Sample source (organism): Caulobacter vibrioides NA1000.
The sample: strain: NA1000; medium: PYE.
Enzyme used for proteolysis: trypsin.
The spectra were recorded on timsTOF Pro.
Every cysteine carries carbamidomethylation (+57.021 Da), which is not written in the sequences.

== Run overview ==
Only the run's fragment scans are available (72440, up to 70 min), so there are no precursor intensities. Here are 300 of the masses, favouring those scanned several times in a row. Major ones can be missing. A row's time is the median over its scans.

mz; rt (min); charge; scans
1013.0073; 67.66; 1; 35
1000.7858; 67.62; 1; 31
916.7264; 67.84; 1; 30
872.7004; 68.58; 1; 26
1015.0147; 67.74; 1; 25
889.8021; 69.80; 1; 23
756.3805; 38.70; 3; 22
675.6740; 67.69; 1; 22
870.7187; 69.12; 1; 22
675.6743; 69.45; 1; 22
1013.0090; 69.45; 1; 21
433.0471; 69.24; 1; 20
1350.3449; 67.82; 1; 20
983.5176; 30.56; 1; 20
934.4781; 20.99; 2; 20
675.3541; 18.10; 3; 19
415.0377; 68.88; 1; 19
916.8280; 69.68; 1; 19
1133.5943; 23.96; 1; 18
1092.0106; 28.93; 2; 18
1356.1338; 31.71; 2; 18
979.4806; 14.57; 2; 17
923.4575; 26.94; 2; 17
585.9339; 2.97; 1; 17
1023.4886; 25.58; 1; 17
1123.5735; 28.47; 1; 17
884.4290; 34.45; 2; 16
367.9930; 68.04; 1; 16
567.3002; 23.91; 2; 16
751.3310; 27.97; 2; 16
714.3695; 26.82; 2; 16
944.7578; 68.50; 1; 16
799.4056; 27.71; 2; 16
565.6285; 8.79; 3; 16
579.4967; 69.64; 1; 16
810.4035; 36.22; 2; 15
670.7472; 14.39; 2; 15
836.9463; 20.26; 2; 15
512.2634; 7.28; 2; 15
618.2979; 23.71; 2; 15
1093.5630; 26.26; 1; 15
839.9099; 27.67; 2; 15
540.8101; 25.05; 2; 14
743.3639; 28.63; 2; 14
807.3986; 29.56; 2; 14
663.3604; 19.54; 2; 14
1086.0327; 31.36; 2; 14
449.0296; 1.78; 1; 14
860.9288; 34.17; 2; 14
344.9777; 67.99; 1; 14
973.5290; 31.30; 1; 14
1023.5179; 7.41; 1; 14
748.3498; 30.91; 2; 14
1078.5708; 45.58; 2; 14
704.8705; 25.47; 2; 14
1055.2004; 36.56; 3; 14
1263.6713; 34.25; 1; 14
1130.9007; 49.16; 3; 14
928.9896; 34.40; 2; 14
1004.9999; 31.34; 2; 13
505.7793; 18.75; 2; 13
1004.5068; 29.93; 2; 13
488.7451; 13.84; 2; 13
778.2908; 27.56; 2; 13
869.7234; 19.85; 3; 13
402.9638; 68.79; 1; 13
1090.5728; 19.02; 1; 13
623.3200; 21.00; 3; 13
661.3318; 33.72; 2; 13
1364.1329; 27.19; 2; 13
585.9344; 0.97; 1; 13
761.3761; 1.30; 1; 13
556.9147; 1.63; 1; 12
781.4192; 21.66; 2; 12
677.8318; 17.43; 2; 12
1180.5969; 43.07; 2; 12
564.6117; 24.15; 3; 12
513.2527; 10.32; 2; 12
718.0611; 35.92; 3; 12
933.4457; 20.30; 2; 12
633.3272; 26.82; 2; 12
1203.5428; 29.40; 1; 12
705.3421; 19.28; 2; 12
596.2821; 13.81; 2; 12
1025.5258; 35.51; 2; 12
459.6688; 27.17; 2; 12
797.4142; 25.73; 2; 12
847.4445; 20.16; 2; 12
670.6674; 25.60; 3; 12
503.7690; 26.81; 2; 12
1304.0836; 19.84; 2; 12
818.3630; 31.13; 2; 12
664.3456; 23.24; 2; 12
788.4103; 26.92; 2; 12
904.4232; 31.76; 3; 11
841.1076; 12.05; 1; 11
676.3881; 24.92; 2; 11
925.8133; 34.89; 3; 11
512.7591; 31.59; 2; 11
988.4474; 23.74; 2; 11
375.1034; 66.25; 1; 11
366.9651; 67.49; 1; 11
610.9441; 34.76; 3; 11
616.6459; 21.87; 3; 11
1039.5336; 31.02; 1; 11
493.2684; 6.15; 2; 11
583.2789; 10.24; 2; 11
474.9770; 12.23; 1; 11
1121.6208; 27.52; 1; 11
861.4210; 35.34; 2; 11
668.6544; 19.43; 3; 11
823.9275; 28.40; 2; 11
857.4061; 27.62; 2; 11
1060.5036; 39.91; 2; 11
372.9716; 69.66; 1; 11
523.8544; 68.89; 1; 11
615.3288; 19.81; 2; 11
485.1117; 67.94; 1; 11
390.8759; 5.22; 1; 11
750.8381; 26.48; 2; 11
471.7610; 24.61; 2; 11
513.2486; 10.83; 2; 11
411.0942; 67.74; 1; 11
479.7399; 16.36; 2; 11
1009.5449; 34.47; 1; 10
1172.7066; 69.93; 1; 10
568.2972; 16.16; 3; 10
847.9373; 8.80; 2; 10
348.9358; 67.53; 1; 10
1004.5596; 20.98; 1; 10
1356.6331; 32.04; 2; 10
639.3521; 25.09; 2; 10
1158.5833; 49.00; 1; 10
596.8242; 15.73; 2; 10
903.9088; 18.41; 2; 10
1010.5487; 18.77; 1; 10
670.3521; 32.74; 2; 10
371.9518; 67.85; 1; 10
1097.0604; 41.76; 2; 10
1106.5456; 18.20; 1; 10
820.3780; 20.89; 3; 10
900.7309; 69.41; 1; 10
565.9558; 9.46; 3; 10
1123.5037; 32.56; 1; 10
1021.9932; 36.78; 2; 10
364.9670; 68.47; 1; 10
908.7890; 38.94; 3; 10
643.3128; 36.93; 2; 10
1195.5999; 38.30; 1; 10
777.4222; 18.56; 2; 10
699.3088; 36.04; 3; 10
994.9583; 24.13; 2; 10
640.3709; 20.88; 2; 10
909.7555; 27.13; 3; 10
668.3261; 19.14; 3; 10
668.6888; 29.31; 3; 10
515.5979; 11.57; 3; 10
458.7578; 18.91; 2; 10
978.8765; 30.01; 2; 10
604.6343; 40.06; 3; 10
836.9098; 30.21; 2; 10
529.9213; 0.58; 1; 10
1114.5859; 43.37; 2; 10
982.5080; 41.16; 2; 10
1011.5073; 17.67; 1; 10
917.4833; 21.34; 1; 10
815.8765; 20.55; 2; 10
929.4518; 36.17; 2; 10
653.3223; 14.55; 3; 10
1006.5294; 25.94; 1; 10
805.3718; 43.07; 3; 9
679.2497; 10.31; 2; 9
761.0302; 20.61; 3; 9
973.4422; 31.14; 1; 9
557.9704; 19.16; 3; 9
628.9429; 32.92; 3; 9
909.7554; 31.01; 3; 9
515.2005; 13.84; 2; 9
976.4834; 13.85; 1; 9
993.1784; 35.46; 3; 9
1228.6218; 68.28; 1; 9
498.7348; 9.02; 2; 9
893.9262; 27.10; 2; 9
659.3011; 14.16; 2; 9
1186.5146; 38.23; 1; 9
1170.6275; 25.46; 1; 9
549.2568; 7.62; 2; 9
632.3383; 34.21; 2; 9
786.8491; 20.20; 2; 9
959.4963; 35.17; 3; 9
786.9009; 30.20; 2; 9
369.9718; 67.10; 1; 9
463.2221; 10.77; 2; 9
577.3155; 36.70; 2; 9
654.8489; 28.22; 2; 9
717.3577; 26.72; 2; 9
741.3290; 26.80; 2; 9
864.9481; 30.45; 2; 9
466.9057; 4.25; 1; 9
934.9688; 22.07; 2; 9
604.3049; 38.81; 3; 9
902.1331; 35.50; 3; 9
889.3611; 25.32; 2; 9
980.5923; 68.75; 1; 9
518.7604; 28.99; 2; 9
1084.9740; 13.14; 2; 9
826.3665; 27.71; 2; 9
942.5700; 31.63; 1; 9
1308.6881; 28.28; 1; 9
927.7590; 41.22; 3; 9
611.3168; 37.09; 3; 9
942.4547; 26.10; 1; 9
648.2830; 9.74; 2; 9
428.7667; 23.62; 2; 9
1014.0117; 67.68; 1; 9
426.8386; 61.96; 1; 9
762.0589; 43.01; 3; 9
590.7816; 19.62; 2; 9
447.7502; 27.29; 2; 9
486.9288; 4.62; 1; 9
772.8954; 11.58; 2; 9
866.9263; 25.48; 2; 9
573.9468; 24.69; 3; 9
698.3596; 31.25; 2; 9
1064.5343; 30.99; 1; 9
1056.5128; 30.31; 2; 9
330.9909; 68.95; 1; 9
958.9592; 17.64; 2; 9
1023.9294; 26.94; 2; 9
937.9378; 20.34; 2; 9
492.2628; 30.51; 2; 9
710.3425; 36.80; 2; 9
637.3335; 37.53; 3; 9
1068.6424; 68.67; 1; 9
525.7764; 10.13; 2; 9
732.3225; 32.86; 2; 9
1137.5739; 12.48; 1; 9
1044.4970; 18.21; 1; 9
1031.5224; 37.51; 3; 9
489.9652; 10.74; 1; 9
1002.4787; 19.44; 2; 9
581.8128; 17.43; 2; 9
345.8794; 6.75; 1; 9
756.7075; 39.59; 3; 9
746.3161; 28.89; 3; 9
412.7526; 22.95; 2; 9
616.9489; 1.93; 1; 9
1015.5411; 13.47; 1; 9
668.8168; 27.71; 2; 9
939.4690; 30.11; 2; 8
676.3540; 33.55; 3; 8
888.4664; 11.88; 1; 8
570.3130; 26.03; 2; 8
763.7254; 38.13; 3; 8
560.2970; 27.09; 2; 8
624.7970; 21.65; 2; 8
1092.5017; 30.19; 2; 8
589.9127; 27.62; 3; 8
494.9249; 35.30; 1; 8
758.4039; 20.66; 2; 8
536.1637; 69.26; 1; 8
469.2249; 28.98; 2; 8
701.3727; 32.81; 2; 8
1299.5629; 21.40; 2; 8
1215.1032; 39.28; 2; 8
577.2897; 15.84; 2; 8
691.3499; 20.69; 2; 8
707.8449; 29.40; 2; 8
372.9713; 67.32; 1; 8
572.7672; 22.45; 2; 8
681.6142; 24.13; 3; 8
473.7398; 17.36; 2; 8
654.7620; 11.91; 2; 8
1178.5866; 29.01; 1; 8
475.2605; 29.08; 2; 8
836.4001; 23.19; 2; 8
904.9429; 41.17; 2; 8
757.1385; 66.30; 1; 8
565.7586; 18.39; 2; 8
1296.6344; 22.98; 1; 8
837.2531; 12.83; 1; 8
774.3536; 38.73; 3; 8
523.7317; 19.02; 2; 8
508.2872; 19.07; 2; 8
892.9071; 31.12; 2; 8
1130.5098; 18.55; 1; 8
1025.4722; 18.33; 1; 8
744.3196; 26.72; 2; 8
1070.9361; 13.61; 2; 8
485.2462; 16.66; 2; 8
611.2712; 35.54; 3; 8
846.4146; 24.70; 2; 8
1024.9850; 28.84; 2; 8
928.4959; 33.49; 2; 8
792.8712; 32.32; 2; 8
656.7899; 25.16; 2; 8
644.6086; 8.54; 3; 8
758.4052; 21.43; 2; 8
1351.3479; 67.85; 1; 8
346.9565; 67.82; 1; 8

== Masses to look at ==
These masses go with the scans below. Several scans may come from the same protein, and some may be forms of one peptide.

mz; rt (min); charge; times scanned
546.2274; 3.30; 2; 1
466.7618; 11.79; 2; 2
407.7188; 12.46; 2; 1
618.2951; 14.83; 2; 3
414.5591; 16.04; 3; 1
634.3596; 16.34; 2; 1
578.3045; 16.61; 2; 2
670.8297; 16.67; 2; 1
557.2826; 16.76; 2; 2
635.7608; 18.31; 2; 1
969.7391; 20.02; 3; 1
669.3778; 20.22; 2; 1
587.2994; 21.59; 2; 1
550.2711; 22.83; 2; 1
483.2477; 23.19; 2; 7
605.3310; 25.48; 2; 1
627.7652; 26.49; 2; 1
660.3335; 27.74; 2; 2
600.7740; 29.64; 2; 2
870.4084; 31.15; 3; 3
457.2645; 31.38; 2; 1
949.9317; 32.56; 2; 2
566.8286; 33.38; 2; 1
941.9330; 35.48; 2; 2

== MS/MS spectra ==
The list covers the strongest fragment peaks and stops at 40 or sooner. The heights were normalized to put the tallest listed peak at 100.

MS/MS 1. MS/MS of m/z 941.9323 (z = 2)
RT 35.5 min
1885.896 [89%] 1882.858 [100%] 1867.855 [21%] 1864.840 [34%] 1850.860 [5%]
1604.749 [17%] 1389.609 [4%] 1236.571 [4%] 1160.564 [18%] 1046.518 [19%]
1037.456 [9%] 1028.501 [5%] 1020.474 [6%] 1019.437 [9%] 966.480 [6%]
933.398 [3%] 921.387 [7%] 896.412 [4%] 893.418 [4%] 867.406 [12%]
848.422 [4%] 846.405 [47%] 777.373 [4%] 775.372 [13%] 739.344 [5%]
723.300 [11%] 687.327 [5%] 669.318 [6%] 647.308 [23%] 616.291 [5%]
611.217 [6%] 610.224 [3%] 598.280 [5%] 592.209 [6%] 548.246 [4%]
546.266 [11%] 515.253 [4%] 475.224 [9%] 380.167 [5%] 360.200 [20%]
Annotation:
* 360.200 = y3
* 380.167 = b3
* 475.224 = y4
* 515.253 = y10-NH3++
* 546.266 = y5
* 592.209 = b5-H2O
* 610.224 = b5
* 647.308 = y6
* 723.300 = b6
* 775.372 = y7
* 846.405 = y8
* 867.406 = y16-H2O++
* 1019.437 = b9-H2O
* 1028.501 = y10-H2O
* 1037.456 = b9
* 1046.518 = y10
* 1160.564 = y11
* 1236.571 = b11
* 1604.749 = y15
* 1882.858 = precursor
Candidate: MFTDDLNTVAQTADGQR
Probability correct: 0.99

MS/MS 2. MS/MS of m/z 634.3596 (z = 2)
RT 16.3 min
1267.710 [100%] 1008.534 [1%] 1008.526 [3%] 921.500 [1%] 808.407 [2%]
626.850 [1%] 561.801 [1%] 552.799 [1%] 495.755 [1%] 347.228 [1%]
Annotation:
* 347.228 = y3
* 495.755 = b9-H2O++
* 552.799 = b10-NH3++
* 808.407 = b7
* 921.500 = b8
* 1008.526 = b9
* 1267.710 = precursor
Candidate: TRHQGVELSLK
Probability correct: 0.90

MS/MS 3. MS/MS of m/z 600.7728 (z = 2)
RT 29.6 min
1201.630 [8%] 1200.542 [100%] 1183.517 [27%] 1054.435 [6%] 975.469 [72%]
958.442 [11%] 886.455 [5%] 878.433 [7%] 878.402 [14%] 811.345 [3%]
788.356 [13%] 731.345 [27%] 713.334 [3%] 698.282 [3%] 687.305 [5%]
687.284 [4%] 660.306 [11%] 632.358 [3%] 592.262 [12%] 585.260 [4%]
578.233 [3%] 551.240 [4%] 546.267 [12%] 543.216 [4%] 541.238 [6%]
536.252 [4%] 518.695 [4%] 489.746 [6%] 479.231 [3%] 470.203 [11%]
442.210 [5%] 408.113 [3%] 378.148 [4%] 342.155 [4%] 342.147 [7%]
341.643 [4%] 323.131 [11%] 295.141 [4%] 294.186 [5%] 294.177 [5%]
Annotation:
* 294.186 = y2
* 295.141 = a3
* 323.131 = b3
* 442.210 = a4
* 470.203 = b4
* 479.231 = y8-H2O++
* 536.252 = y9-H2O++
* 541.238 = b5
* 546.267 = y4
* 592.262 = precursor-NH3++
* 660.306 = y5
* 713.334 = y6-H2O
* 731.345 = y6
* 878.402 = y7
* 958.442 = y8-NH3
* 975.469 = y8
* 1054.435 = b9
* 1200.542 = precursor
Candidate: (pyro)-QNPFANDHFK
Probability correct: 0.99

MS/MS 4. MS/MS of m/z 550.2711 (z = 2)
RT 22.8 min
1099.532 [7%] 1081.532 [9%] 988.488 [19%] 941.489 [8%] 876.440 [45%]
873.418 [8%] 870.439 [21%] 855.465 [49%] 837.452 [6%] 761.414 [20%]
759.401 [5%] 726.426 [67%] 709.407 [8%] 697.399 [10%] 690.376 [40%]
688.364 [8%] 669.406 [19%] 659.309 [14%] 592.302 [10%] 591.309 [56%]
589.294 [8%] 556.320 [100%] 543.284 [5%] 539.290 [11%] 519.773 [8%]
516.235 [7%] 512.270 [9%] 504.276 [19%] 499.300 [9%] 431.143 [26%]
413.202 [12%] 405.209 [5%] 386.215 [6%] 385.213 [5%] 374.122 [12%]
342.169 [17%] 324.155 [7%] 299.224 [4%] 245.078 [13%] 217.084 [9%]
Annotation:
* 217.084 = a2
* 245.078 = b2
* 374.122 = b3
* 386.215 = y3
* 431.143 = b4
* 499.300 = y4
* 539.290 = y5-NH3
* 556.320 = y5
* 669.406 = y6
* 709.407 = y7-NH3
* 726.426 = y7
* 837.452 = y8-H2O
* 855.465 = y8
* 870.439 = b8
Candidate: DEEGLGLRPN
Probability correct: 0.99

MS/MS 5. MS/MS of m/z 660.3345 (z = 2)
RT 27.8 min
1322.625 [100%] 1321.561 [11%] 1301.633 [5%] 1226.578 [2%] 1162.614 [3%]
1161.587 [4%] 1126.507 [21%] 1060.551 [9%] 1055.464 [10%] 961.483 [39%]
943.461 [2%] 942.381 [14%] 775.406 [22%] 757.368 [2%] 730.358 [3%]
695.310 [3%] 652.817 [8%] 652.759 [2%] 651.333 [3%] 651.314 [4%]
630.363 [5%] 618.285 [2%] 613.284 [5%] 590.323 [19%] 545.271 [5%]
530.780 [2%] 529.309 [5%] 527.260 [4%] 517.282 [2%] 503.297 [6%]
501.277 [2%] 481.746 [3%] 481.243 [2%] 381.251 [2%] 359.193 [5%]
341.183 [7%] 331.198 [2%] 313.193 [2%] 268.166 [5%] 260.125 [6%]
Annotation:
* 260.125 = b3
* 331.198 = a4
* 341.183 = b4-H2O
* 359.193 = b4
* 481.243 = y8++
* 503.297 = y4
* 527.260 = b5-H2O
* 530.780 = y9++
* 545.271 = b5
* 590.323 = y5
* 651.333 = precursor-H2O++
* 730.358 = b7
* 775.406 = y7
* 943.461 = y8-H2O
* 961.483 = y8
* 1060.551 = y9
* 1161.587 = y10
Candidate: SATVWNASLNTR
Probability correct: 0.99

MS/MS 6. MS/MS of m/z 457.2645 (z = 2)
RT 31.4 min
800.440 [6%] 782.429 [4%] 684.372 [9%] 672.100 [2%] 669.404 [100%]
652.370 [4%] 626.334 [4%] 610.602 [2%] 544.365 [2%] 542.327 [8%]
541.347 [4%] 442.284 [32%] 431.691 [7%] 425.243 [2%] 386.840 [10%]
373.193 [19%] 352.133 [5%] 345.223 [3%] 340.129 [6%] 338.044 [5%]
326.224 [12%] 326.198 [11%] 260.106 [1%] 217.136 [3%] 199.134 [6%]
Annotation:
* 217.136 = a2
* 260.106 = internal MQ
* 345.223 = y3
* 373.193 = b3
* 425.243 = y4-NH3
* 442.284 = y4
* 541.347 = y5
* 626.334 = b6
* 652.370 = y6-NH3
* 669.404 = y6
* 800.440 = y7
Candidate: LMQVPGLR
Probability correct: 0.99

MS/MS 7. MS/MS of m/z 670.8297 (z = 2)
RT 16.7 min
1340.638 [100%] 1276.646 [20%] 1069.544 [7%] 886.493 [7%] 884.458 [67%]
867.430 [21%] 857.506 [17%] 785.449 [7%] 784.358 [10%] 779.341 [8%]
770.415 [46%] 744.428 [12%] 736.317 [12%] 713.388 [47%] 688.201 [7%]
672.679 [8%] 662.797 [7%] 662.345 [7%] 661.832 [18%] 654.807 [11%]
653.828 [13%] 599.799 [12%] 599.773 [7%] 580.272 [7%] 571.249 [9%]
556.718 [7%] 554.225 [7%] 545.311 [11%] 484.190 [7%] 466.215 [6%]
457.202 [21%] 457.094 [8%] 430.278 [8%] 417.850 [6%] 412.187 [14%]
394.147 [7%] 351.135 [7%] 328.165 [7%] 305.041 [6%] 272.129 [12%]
Annotation:
* 272.129 = b3
* 430.278 = y4
* 457.202 = b5
* 545.311 = y5
* 554.225 = b6-NH3
* 571.249 = b6
* 599.799 = y12++
* 661.832 = precursor-H2O++
* 713.388 = y7
* 770.415 = y8
* 779.341 = b9-NH3
* 867.430 = y9-NH3
* 884.458 = y9
* 1069.544 = y11
Candidate: AAENANGPADAIAR
Probability correct: 0.99

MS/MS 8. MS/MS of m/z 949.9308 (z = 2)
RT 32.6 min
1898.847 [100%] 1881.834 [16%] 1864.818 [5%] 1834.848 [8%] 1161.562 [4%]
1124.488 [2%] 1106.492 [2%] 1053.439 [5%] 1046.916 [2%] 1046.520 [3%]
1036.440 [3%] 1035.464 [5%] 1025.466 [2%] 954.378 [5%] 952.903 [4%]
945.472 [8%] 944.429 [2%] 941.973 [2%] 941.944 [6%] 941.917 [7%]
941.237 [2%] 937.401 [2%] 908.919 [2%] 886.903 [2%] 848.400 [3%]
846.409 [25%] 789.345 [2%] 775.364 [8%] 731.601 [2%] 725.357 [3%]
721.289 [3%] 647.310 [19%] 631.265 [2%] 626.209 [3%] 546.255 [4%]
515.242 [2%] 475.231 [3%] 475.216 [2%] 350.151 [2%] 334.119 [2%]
Against scan 1, this peptide measures about 16.00 Da heavier. The peaks in common include that scan's y4, y5, y6, y7, y8 and y10. Shifted by that mass: scan 1's b5 to 626.209, b9 to 1053.439.
Annotation:
* 475.231 = y4
* 515.242 = y10-NH3++
* 546.255 = y5
* 626.209 = b5
* 647.310 = y6
* 721.289 = b6-H2O
* 775.364 = y7
* 846.409 = y8
* 945.472 = y9
* 954.378 = b8
* 1036.440 = b9-NH3
* 1046.520 = y10
* 1053.439 = b9
* 1106.492 = b10-H2O
* 1124.488 = b10
* 1898.847 = precursor
Candidate: M(ox)FTDDLNTVAQTADGQR
Probability correct: 0.99

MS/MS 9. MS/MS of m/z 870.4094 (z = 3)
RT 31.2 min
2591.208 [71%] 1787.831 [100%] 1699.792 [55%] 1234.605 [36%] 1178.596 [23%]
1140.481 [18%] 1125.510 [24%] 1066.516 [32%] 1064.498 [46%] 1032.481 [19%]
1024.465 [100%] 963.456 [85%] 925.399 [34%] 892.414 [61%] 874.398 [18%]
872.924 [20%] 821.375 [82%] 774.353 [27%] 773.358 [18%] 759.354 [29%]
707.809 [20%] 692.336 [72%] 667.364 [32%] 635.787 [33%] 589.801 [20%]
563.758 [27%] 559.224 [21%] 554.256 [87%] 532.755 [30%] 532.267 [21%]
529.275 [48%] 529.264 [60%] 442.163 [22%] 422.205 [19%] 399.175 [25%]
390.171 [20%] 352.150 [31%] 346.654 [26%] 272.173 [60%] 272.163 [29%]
Annotation:
* 272.173 = y2
* 346.654 = b7-H2O++
* 352.150 = internal TYS
* 390.171 = b8-H2O++
* 399.175 = b8++
* 529.275 = y5
* 532.755 = y10++
* 554.256 = b11-H2O++
* 635.787 = b12-H2O++
* 692.336 = y6
* 707.809 = b14-H2O++
* 773.358 = b15++
* 821.375 = y7
* 874.398 = y8-H2O
* 892.414 = y8
* 925.399 = b9
* 963.456 = y9
* 1024.465 = b10
* 1064.498 = y10
* 1125.510 = b11
* 1234.605 = y12
* 1699.792 = b17-H2O
Candidate: VGHATEDSQVTYSGLTAAEYAADPR
Probability correct: 0.99

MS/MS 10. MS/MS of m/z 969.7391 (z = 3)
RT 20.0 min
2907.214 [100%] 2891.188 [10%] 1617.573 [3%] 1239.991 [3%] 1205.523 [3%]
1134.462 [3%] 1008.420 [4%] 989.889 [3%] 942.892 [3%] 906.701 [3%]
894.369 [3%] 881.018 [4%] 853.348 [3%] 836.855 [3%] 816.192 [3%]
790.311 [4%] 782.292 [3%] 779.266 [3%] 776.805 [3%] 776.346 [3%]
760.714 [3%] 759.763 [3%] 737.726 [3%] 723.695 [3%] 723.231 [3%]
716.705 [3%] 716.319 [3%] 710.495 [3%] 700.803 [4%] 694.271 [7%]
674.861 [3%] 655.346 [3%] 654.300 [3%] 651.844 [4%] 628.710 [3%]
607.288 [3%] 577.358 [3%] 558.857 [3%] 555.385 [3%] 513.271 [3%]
Annotation:
* 776.346 = y15++
* 836.855 = b17++
* 894.369 = y8
* 1008.420 = y9
* 1134.462 = y22++
* 1239.991 = y24++
* 2907.214 = precursor
Candidate: SGQRPNDASDPACGGMANLNTTCGNEGR
Probability correct: 0.60
Could also be: other (confidence 0.40)

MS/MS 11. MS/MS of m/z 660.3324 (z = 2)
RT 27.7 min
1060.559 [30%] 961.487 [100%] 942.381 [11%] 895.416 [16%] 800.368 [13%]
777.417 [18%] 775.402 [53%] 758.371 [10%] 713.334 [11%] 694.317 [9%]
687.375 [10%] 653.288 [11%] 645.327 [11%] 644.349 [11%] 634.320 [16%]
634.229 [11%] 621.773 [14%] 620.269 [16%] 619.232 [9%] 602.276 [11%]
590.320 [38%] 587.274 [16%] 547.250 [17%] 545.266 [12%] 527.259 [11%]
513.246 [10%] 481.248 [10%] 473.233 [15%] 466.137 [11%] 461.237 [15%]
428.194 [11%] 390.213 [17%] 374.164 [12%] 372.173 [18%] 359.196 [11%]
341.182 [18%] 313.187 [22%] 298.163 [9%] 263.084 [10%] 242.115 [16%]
Same precursor as scan 5 and at about the same time. Shared peaks include that scan's b4, b5, y5, y7, y8, y8++ and y9.
Annotation:
* 242.115 = b3-H2O
* 341.182 = b4-H2O
* 359.196 = b4
* 390.213 = y3
* 481.248 = y8++
* 527.259 = b5-H2O
* 545.266 = b5
* 590.320 = y5
* 644.349 = y6-NH3
* 713.334 = b7-NH3
* 758.371 = y7-NH3
* 775.402 = y7
* 800.368 = b8-NH3
* 961.487 = y8
* 1060.559 = y9
Candidate: SATVWNASLNTR
Probability correct: 0.80
Could also be: other (confidence 0.20)

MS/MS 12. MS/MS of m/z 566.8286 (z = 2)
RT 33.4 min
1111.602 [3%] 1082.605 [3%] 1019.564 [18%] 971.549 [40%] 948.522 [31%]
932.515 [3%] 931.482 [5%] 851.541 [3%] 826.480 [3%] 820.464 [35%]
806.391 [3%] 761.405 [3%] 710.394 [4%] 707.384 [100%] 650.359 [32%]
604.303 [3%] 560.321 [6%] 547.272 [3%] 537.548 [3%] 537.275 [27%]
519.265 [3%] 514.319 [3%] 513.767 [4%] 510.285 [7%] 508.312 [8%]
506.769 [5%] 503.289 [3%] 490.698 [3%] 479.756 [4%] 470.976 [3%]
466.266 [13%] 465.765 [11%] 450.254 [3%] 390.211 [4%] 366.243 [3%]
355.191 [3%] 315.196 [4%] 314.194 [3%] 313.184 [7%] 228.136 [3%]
Annotation:
* 313.184 = b3
* 450.254 = y3
* 465.765 = y8-H2O++
* 466.266 = b5-NH3
* 510.285 = y9++
* 519.265 = y4-H2O
* 537.275 = y4
* 650.359 = y5
* 707.384 = y6
* 820.464 = y7
* 931.482 = y8-NH3
* 948.522 = y8
* 1019.564 = y9
Candidate: LAQIGLSQRF
Probability correct: 0.99

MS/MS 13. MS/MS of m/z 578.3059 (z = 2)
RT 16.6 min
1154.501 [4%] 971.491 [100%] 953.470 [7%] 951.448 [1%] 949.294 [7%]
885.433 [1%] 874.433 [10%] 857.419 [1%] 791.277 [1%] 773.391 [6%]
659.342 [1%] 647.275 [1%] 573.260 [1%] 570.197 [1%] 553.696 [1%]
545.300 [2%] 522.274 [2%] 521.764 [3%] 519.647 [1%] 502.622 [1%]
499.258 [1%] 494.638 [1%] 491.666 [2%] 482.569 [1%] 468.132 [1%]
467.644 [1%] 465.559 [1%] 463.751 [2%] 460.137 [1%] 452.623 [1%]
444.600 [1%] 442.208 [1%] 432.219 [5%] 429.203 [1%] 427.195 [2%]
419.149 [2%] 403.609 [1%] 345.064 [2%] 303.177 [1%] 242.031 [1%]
Annotation:
* 303.177 = y3
* 427.195 = internal PTNN
* 429.203 = y8-NH3++
* 432.219 = y4
* 521.764 = y10++
* 545.300 = y5
* 659.342 = y6
* 773.391 = y7
* 857.419 = y8-NH3
* 874.433 = y8
* 953.470 = y9-H2O
* 971.491 = y9
Candidate: LAPTNNIEGAR
Probability correct: 0.99

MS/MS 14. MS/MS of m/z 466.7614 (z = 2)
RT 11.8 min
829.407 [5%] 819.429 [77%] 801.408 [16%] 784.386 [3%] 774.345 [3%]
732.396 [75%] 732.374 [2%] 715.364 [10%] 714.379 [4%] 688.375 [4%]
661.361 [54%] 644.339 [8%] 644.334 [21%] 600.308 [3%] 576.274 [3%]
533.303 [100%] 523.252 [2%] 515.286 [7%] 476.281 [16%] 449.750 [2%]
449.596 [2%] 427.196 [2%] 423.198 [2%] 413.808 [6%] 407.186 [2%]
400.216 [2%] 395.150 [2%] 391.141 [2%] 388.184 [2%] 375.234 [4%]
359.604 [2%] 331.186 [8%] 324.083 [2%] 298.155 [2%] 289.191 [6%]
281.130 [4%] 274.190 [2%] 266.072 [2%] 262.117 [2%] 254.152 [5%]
Annotation:
* 254.152 = b3-H2O
* 331.186 = y6++
* 375.234 = y3
* 388.184 = internal QGTT
* 400.216 = b4
* 476.281 = y4
* 533.303 = y5
* 644.334 = y6-NH3
* 661.361 = y6
* 732.396 = y7
* 819.429 = y8
Candidate: LSAQGTTVR
Probability correct: 0.99

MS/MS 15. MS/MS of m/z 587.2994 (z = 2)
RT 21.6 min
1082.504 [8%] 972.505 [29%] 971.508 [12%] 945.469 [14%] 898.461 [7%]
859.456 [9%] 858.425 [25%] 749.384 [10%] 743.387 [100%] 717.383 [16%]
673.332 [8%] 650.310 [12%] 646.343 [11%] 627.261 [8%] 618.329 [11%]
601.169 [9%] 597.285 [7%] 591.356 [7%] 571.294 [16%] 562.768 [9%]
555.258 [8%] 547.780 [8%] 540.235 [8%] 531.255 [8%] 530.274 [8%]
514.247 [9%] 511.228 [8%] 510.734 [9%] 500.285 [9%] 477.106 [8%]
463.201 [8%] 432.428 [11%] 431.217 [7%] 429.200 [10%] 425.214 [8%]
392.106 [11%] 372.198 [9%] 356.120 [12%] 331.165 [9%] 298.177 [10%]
Annotation:
* 298.177 = b3-H2O
* 372.198 = y6++
* 431.217 = b4
* 646.343 = y5
* 743.387 = y6
* 858.425 = y7
* 898.461 = b8
* 971.508 = y8
Candidate: TTLDPELQEK
Probability correct: 0.99

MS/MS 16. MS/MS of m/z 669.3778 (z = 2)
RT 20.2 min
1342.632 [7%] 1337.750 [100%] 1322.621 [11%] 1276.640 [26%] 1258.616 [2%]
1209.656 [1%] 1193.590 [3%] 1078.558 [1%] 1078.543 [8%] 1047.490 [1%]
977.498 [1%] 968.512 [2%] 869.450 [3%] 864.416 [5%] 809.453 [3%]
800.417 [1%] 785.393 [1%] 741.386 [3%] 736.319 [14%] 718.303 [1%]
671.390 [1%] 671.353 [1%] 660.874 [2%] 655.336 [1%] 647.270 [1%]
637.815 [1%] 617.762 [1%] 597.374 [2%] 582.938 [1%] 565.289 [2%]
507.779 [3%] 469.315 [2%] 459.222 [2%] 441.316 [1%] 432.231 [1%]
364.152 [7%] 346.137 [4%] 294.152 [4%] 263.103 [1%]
Annotation:
* 441.316 = a5
* 469.315 = b5
* 597.374 = b6
* 660.874 = precursor-NH3++
* 741.386 = y7
* 809.453 = b8
* 869.450 = y8
* 968.512 = y9
* 1209.656 = y12
* 1337.750 = precursor
Candidate: KAGLVQPDGSIPR
Probability correct: 0.90

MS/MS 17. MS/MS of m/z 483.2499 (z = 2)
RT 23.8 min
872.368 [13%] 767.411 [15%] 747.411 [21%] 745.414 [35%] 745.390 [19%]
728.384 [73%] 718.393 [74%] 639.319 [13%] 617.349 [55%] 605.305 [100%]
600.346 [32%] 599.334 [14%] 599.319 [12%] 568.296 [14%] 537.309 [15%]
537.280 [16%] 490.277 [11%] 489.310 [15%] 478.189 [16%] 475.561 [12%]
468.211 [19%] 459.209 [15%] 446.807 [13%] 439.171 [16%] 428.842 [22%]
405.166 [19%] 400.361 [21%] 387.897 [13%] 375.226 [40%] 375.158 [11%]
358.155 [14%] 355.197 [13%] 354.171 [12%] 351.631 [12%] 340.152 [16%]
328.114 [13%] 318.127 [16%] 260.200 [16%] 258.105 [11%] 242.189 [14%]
Annotation:
* 242.189 = y2-H2O
* 260.200 = y2
* 375.226 = y3
* 478.189 = b4
* 599.334 = y5-H2O
* 617.349 = y5
* 728.384 = y6-NH3
* 745.414 = y6
Candidate: GYQELDLK
Probability correct: 0.98

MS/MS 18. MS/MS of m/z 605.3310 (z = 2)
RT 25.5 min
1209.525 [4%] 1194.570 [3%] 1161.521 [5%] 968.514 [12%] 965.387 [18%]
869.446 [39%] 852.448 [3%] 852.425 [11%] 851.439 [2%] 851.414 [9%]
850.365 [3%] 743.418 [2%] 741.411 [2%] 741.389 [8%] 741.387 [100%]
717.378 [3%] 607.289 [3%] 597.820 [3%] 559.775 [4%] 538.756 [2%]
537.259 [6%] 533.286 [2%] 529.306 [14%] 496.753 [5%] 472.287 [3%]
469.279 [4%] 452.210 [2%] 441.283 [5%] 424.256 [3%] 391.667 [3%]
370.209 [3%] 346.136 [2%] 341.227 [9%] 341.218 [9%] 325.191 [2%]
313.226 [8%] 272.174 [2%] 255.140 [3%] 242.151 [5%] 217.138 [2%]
Compared with scan 16, the neutral mass is about 128.09 Da lighter. The peaks in common include scan 16's y7, y8 and y9. Shifted by that mass: that scan's b5 to 341.218 (b4 here), b6 to 469.279 (b5 here).
Annotation:
* 242.151 = b3
* 272.174 = y2
* 341.218 = b4
* 441.283 = a5
* 469.279 = b5
* 472.287 = y4
* 529.306 = y5
* 741.389 = y7
* 851.439 = y8-H2O
* 852.425 = y8-NH3
* 852.448 = y8-H2O isotope
* 869.446 = y8
* 968.514 = y9
Candidate: AGLVQPDGSIPR
Probability correct: 0.99

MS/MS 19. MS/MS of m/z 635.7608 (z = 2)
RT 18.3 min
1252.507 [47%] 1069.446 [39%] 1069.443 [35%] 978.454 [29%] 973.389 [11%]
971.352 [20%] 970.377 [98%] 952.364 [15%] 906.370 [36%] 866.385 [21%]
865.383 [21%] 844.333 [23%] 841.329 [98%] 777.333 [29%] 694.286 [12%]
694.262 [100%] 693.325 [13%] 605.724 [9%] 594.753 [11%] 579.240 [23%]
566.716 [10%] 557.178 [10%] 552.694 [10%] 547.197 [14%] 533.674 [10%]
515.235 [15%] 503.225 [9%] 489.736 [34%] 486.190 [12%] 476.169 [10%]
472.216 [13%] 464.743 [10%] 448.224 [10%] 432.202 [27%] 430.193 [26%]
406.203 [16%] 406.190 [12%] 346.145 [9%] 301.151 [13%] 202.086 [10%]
Annotation:
* 202.086 = b2
* 301.151 = b3
* 430.193 = b4
* 432.202 = y3
* 579.240 = y4
* 694.262 = y5
* 777.333 = y6-CH4SO
* 841.329 = y6
* 952.364 = y7-H2O
* 970.377 = y7
* 1069.443 = y8
Candidate: SNVEFDM(ox)CPR
Probability correct: 0.99

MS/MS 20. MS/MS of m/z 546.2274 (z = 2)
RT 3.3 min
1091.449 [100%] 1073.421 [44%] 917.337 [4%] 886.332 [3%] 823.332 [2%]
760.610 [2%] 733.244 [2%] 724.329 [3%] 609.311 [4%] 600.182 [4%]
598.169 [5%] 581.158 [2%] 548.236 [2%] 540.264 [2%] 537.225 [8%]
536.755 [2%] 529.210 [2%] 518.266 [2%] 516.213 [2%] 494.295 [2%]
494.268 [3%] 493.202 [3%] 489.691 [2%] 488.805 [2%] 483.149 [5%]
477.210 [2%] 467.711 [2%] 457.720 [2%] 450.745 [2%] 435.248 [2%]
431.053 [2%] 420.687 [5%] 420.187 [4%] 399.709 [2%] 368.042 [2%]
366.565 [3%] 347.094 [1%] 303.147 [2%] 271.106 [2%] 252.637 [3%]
Annotation:
* 420.187 = y6++
* 483.149 = b4
* 537.225 = precursor-H2O++
* 598.169 = b5
* 609.311 = y4
* 724.329 = y5
* 917.337 = b7
* 1091.449 = precursor
Candidate: HDDDDYRR
Probability correct: 0.90

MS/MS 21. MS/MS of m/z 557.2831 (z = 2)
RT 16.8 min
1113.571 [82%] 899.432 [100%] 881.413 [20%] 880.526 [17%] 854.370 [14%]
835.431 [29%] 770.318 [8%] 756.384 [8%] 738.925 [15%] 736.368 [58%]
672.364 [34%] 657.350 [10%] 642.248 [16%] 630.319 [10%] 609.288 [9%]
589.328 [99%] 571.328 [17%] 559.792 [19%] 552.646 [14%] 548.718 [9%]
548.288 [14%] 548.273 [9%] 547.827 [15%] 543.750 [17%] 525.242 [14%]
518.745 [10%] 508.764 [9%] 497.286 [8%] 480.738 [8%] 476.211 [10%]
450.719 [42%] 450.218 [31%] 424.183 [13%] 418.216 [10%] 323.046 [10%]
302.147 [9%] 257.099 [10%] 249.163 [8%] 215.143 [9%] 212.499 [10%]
Annotation:
* 418.216 = y8-CH4SO++
* 450.218 = y8++
* 525.242 = b4
* 548.273 = precursor-H2O++
* 571.328 = y6-H2O
* 589.328 = y6
* 672.364 = y7-CH4SO
* 736.368 = y7
* 835.431 = y8-CH4SO
* 854.370 = b8
* 881.413 = y8-H2O
* 899.432 = y8
Candidate: TLYM(ox)SGGQIK
Probability correct: 0.90

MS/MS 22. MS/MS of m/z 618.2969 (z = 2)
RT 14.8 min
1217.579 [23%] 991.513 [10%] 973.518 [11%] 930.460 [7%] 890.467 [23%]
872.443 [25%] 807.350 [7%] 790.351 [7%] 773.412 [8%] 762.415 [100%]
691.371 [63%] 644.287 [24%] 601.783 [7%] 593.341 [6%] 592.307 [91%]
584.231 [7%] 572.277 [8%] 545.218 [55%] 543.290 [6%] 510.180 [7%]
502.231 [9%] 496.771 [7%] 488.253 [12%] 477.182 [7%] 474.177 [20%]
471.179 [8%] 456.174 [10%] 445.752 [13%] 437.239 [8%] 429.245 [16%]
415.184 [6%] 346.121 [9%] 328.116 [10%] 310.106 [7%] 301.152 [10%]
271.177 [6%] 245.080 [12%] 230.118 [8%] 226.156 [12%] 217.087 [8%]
Annotation:
* 226.156 = y2-H2O
* 245.080 = b2
* 328.116 = b3-H2O
* 346.121 = b3
* 429.245 = y4
* 456.174 = b4-H2O
* 474.177 = b4
* 545.218 = b5
* 592.307 = y5
* 644.287 = b6
* 691.371 = y6
* 762.415 = y7
* 807.350 = b7
* 890.467 = y8
* 973.518 = y9-H2O
* 991.513 = y9
Candidate: DETQAVYGQPK
Probability correct: 0.99

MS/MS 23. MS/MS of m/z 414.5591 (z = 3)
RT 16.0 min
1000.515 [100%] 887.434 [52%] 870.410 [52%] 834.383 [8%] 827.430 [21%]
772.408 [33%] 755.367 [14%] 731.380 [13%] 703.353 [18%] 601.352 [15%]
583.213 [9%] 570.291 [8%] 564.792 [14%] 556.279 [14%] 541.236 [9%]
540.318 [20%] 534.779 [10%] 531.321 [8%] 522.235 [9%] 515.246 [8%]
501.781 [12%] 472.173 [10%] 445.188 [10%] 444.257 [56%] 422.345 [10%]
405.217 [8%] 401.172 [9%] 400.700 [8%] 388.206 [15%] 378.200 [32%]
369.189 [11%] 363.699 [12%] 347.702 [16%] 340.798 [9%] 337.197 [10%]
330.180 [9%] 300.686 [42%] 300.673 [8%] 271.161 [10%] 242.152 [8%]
Annotation:
* 242.152 = b2
* 300.686 = y5++
* 330.180 = y3-NH3
* 369.189 = internal DRP
* 444.257 = y4
* 556.279 = y10-NH3++
* 564.792 = y10++
* 772.408 = y7
* 870.410 = y8-NH3
* 887.434 = y8
* 1000.515 = y9
Candidate: LQLN(deam)GDRPTAR
Probability correct: 0.99

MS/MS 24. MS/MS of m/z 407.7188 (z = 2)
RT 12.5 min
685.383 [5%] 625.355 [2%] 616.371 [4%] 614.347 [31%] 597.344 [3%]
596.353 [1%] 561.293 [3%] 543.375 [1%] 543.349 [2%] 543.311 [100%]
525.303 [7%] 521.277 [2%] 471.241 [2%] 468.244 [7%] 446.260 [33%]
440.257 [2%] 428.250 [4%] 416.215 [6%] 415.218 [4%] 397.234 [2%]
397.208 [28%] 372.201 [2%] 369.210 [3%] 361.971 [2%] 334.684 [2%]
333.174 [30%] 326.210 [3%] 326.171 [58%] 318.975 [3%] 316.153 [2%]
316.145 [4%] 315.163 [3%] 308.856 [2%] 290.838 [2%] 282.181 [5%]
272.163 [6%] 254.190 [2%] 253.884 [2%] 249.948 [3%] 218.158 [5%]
Annotation:
* 272.163 = y5++
* 282.181 = internal APL
* 315.163 = y3-H2O
* 316.153 = y3-NH3
* 326.171 = internal PLD
* 333.174 = y3
* 334.684 = y7-NH3++
* 397.208 = internal APLD
* 428.250 = y4-H2O
* 446.260 = y4
* 525.303 = y5-H2O
* 543.311 = y5
* 614.347 = y6
* 685.383 = y7
Candidate: EAAPLDAK
Probability correct: 0.99

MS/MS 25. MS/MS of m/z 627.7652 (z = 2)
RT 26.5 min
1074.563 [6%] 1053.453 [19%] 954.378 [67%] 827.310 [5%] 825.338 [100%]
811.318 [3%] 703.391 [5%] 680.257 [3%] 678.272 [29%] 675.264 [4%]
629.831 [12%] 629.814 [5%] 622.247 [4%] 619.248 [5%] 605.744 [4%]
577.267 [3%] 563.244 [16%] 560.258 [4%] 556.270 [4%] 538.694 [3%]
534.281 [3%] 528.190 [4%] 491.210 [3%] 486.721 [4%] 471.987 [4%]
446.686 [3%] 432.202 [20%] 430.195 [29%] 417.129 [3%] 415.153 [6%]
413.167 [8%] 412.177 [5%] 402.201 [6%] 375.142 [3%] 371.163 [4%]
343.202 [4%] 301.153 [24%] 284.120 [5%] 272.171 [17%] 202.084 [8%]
Relative to scan 19, this peptide measures about 15.99 Da lighter. Shared peaks include scan 19's b2, b3, b4 and y3. Shifted by that mass: scan 19's y4 to 563.244, y5 to 678.272, y6 to 825.338, y7 to 954.378, y8 to 1053.453.
Annotation:
* 202.084 = b2
* 272.171 = y2
* 284.120 = b3-NH3
* 301.153 = b3
* 402.201 = a4
* 412.177 = b4-H2O
* 413.167 = y6++
* 430.195 = b4
* 432.202 = y3
* 563.244 = y4
* 577.267 = b5
* 619.248 = precursor-NH3++
* 675.264 = b6-NH3
* 678.272 = y5
* 825.338 = y6
* 954.378 = y7
* 1053.453 = y8
Candidate: SNVEFDMCPR
Probability correct: 0.99

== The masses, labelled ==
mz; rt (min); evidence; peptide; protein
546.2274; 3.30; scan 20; HDDDDYRR; Zn finger TFIIB-family transcription factor (A0A0H3CCI4)
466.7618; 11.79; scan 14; LSAQGTTVR; Guanine-hypoxanthine permease (A0A0H3C2Z3)
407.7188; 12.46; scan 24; EAAPLDAK; TonB-dependent receptor (A0A0H3C625)
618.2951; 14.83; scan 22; DETQAVYGQPK; Zn finger TFIIB-family transcription factor (A0A0H3CCI4)
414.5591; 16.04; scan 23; LQLN(deam)GDRPTAR; TonB-dependent receptor (A0A0H3C625)
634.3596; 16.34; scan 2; TRHQGVELSLK; TonB-dependent receptor (A0A0H3C625)
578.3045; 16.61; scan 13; LAPTNNIEGAR; pbp1A
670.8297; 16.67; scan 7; AAENANGPADAIAR; histidine kinase (A0A0H3C988)
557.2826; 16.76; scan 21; TLYM(ox)SGGQIK; Pyruvate dehydrogenase E1 component subunit beta (A0A0H3C950)
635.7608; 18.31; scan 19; SNVEFDM(ox)CPR; Zn finger TFIIB-family transcription factor (A0A0H3CCI4)
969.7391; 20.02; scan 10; SGQRPNDASDPACGGMANLNTTCGNEGR (uncertain); TonB-dependent receptor (A0A0H3C625), if the peptide is right
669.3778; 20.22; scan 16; KAGLVQPDGSIPR; Guanine-hypoxanthine permease (A0A0H3C2Z3)
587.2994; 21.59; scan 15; TTLDPELQEK; pbp1A
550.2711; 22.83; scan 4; DEEGLGLRPN; TonB-dependent receptor (A0A0H3C625)
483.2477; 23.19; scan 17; GYQELDLK; TonB-dependent receptor (A0A0H3C625)
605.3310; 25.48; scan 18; AGLVQPDGSIPR; Guanine-hypoxanthine permease (A0A0H3C2Z3)
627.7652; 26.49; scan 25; SNVEFDMCPR; Zn finger TFIIB-family transcription factor (A0A0H3CCI4)
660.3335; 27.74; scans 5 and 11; SATVWNASLNTR; TonB-dependent receptor (A0A0H3C625)
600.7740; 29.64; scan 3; (pyro)-QNPFANDHFK; TonB-dependent receptor (A0A0H3C625)
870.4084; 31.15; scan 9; VGHATEDSQVTYSGLTAAEYAADPR; TonB-dependent receptor (A0A0H3C625)
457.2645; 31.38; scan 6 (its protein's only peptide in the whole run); LMQVPGLR; AraC-family transcriptional regulator (A0A0H3C7L0) (rests on one peptide)
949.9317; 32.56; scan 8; M(ox)FTDDLNTVAQTADGQR; TonB-dependent receptor (A0A0H3C625)
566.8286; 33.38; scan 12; LAQIGLSQRF; TonB-dependent receptor (A0A0H3C625)
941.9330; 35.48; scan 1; MFTDDLNTVAQTADGQR; TonB-dependent receptor (A0A0H3C625)

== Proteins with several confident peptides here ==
- Scans 1, 2, 3, 4, 5, 8, 9, 12, 17, 23 and 24: 10 peptides of TonB-dependent receptor (CCNA_00138, A0A0H3C625). These scans cover residues 34-41, 95-104, 192-199, 251-285, 392-402, 563-573, 654-670, 675-686 and 721-730 of its 730 residues. Scans 10 and 11 may belong here too.
- Scans 13 and 15: 2 peptides of Multimodular transpeptidase-transglycosylase PBP 1A (pbp1A, A0A0H3C701). These scans cover residues 375-385 and 450-459 of its 794 residues.
- Scans 14, 16 and 18: 3 peptides of Guanine-hypoxanthine permease (CCNA_00186, A0A0H3C2Z3). These scans cover residues 8-16 and 271-283 of its 438 residues.
- Scans 19, 20, 22 and 25: 3 peptides of Zn finger TFIIB-family transcription factor (CCNA_02595, A0A0H3CCI4). These scans cover residues 19-28, 48-58 and 80-87 of its 106 residues.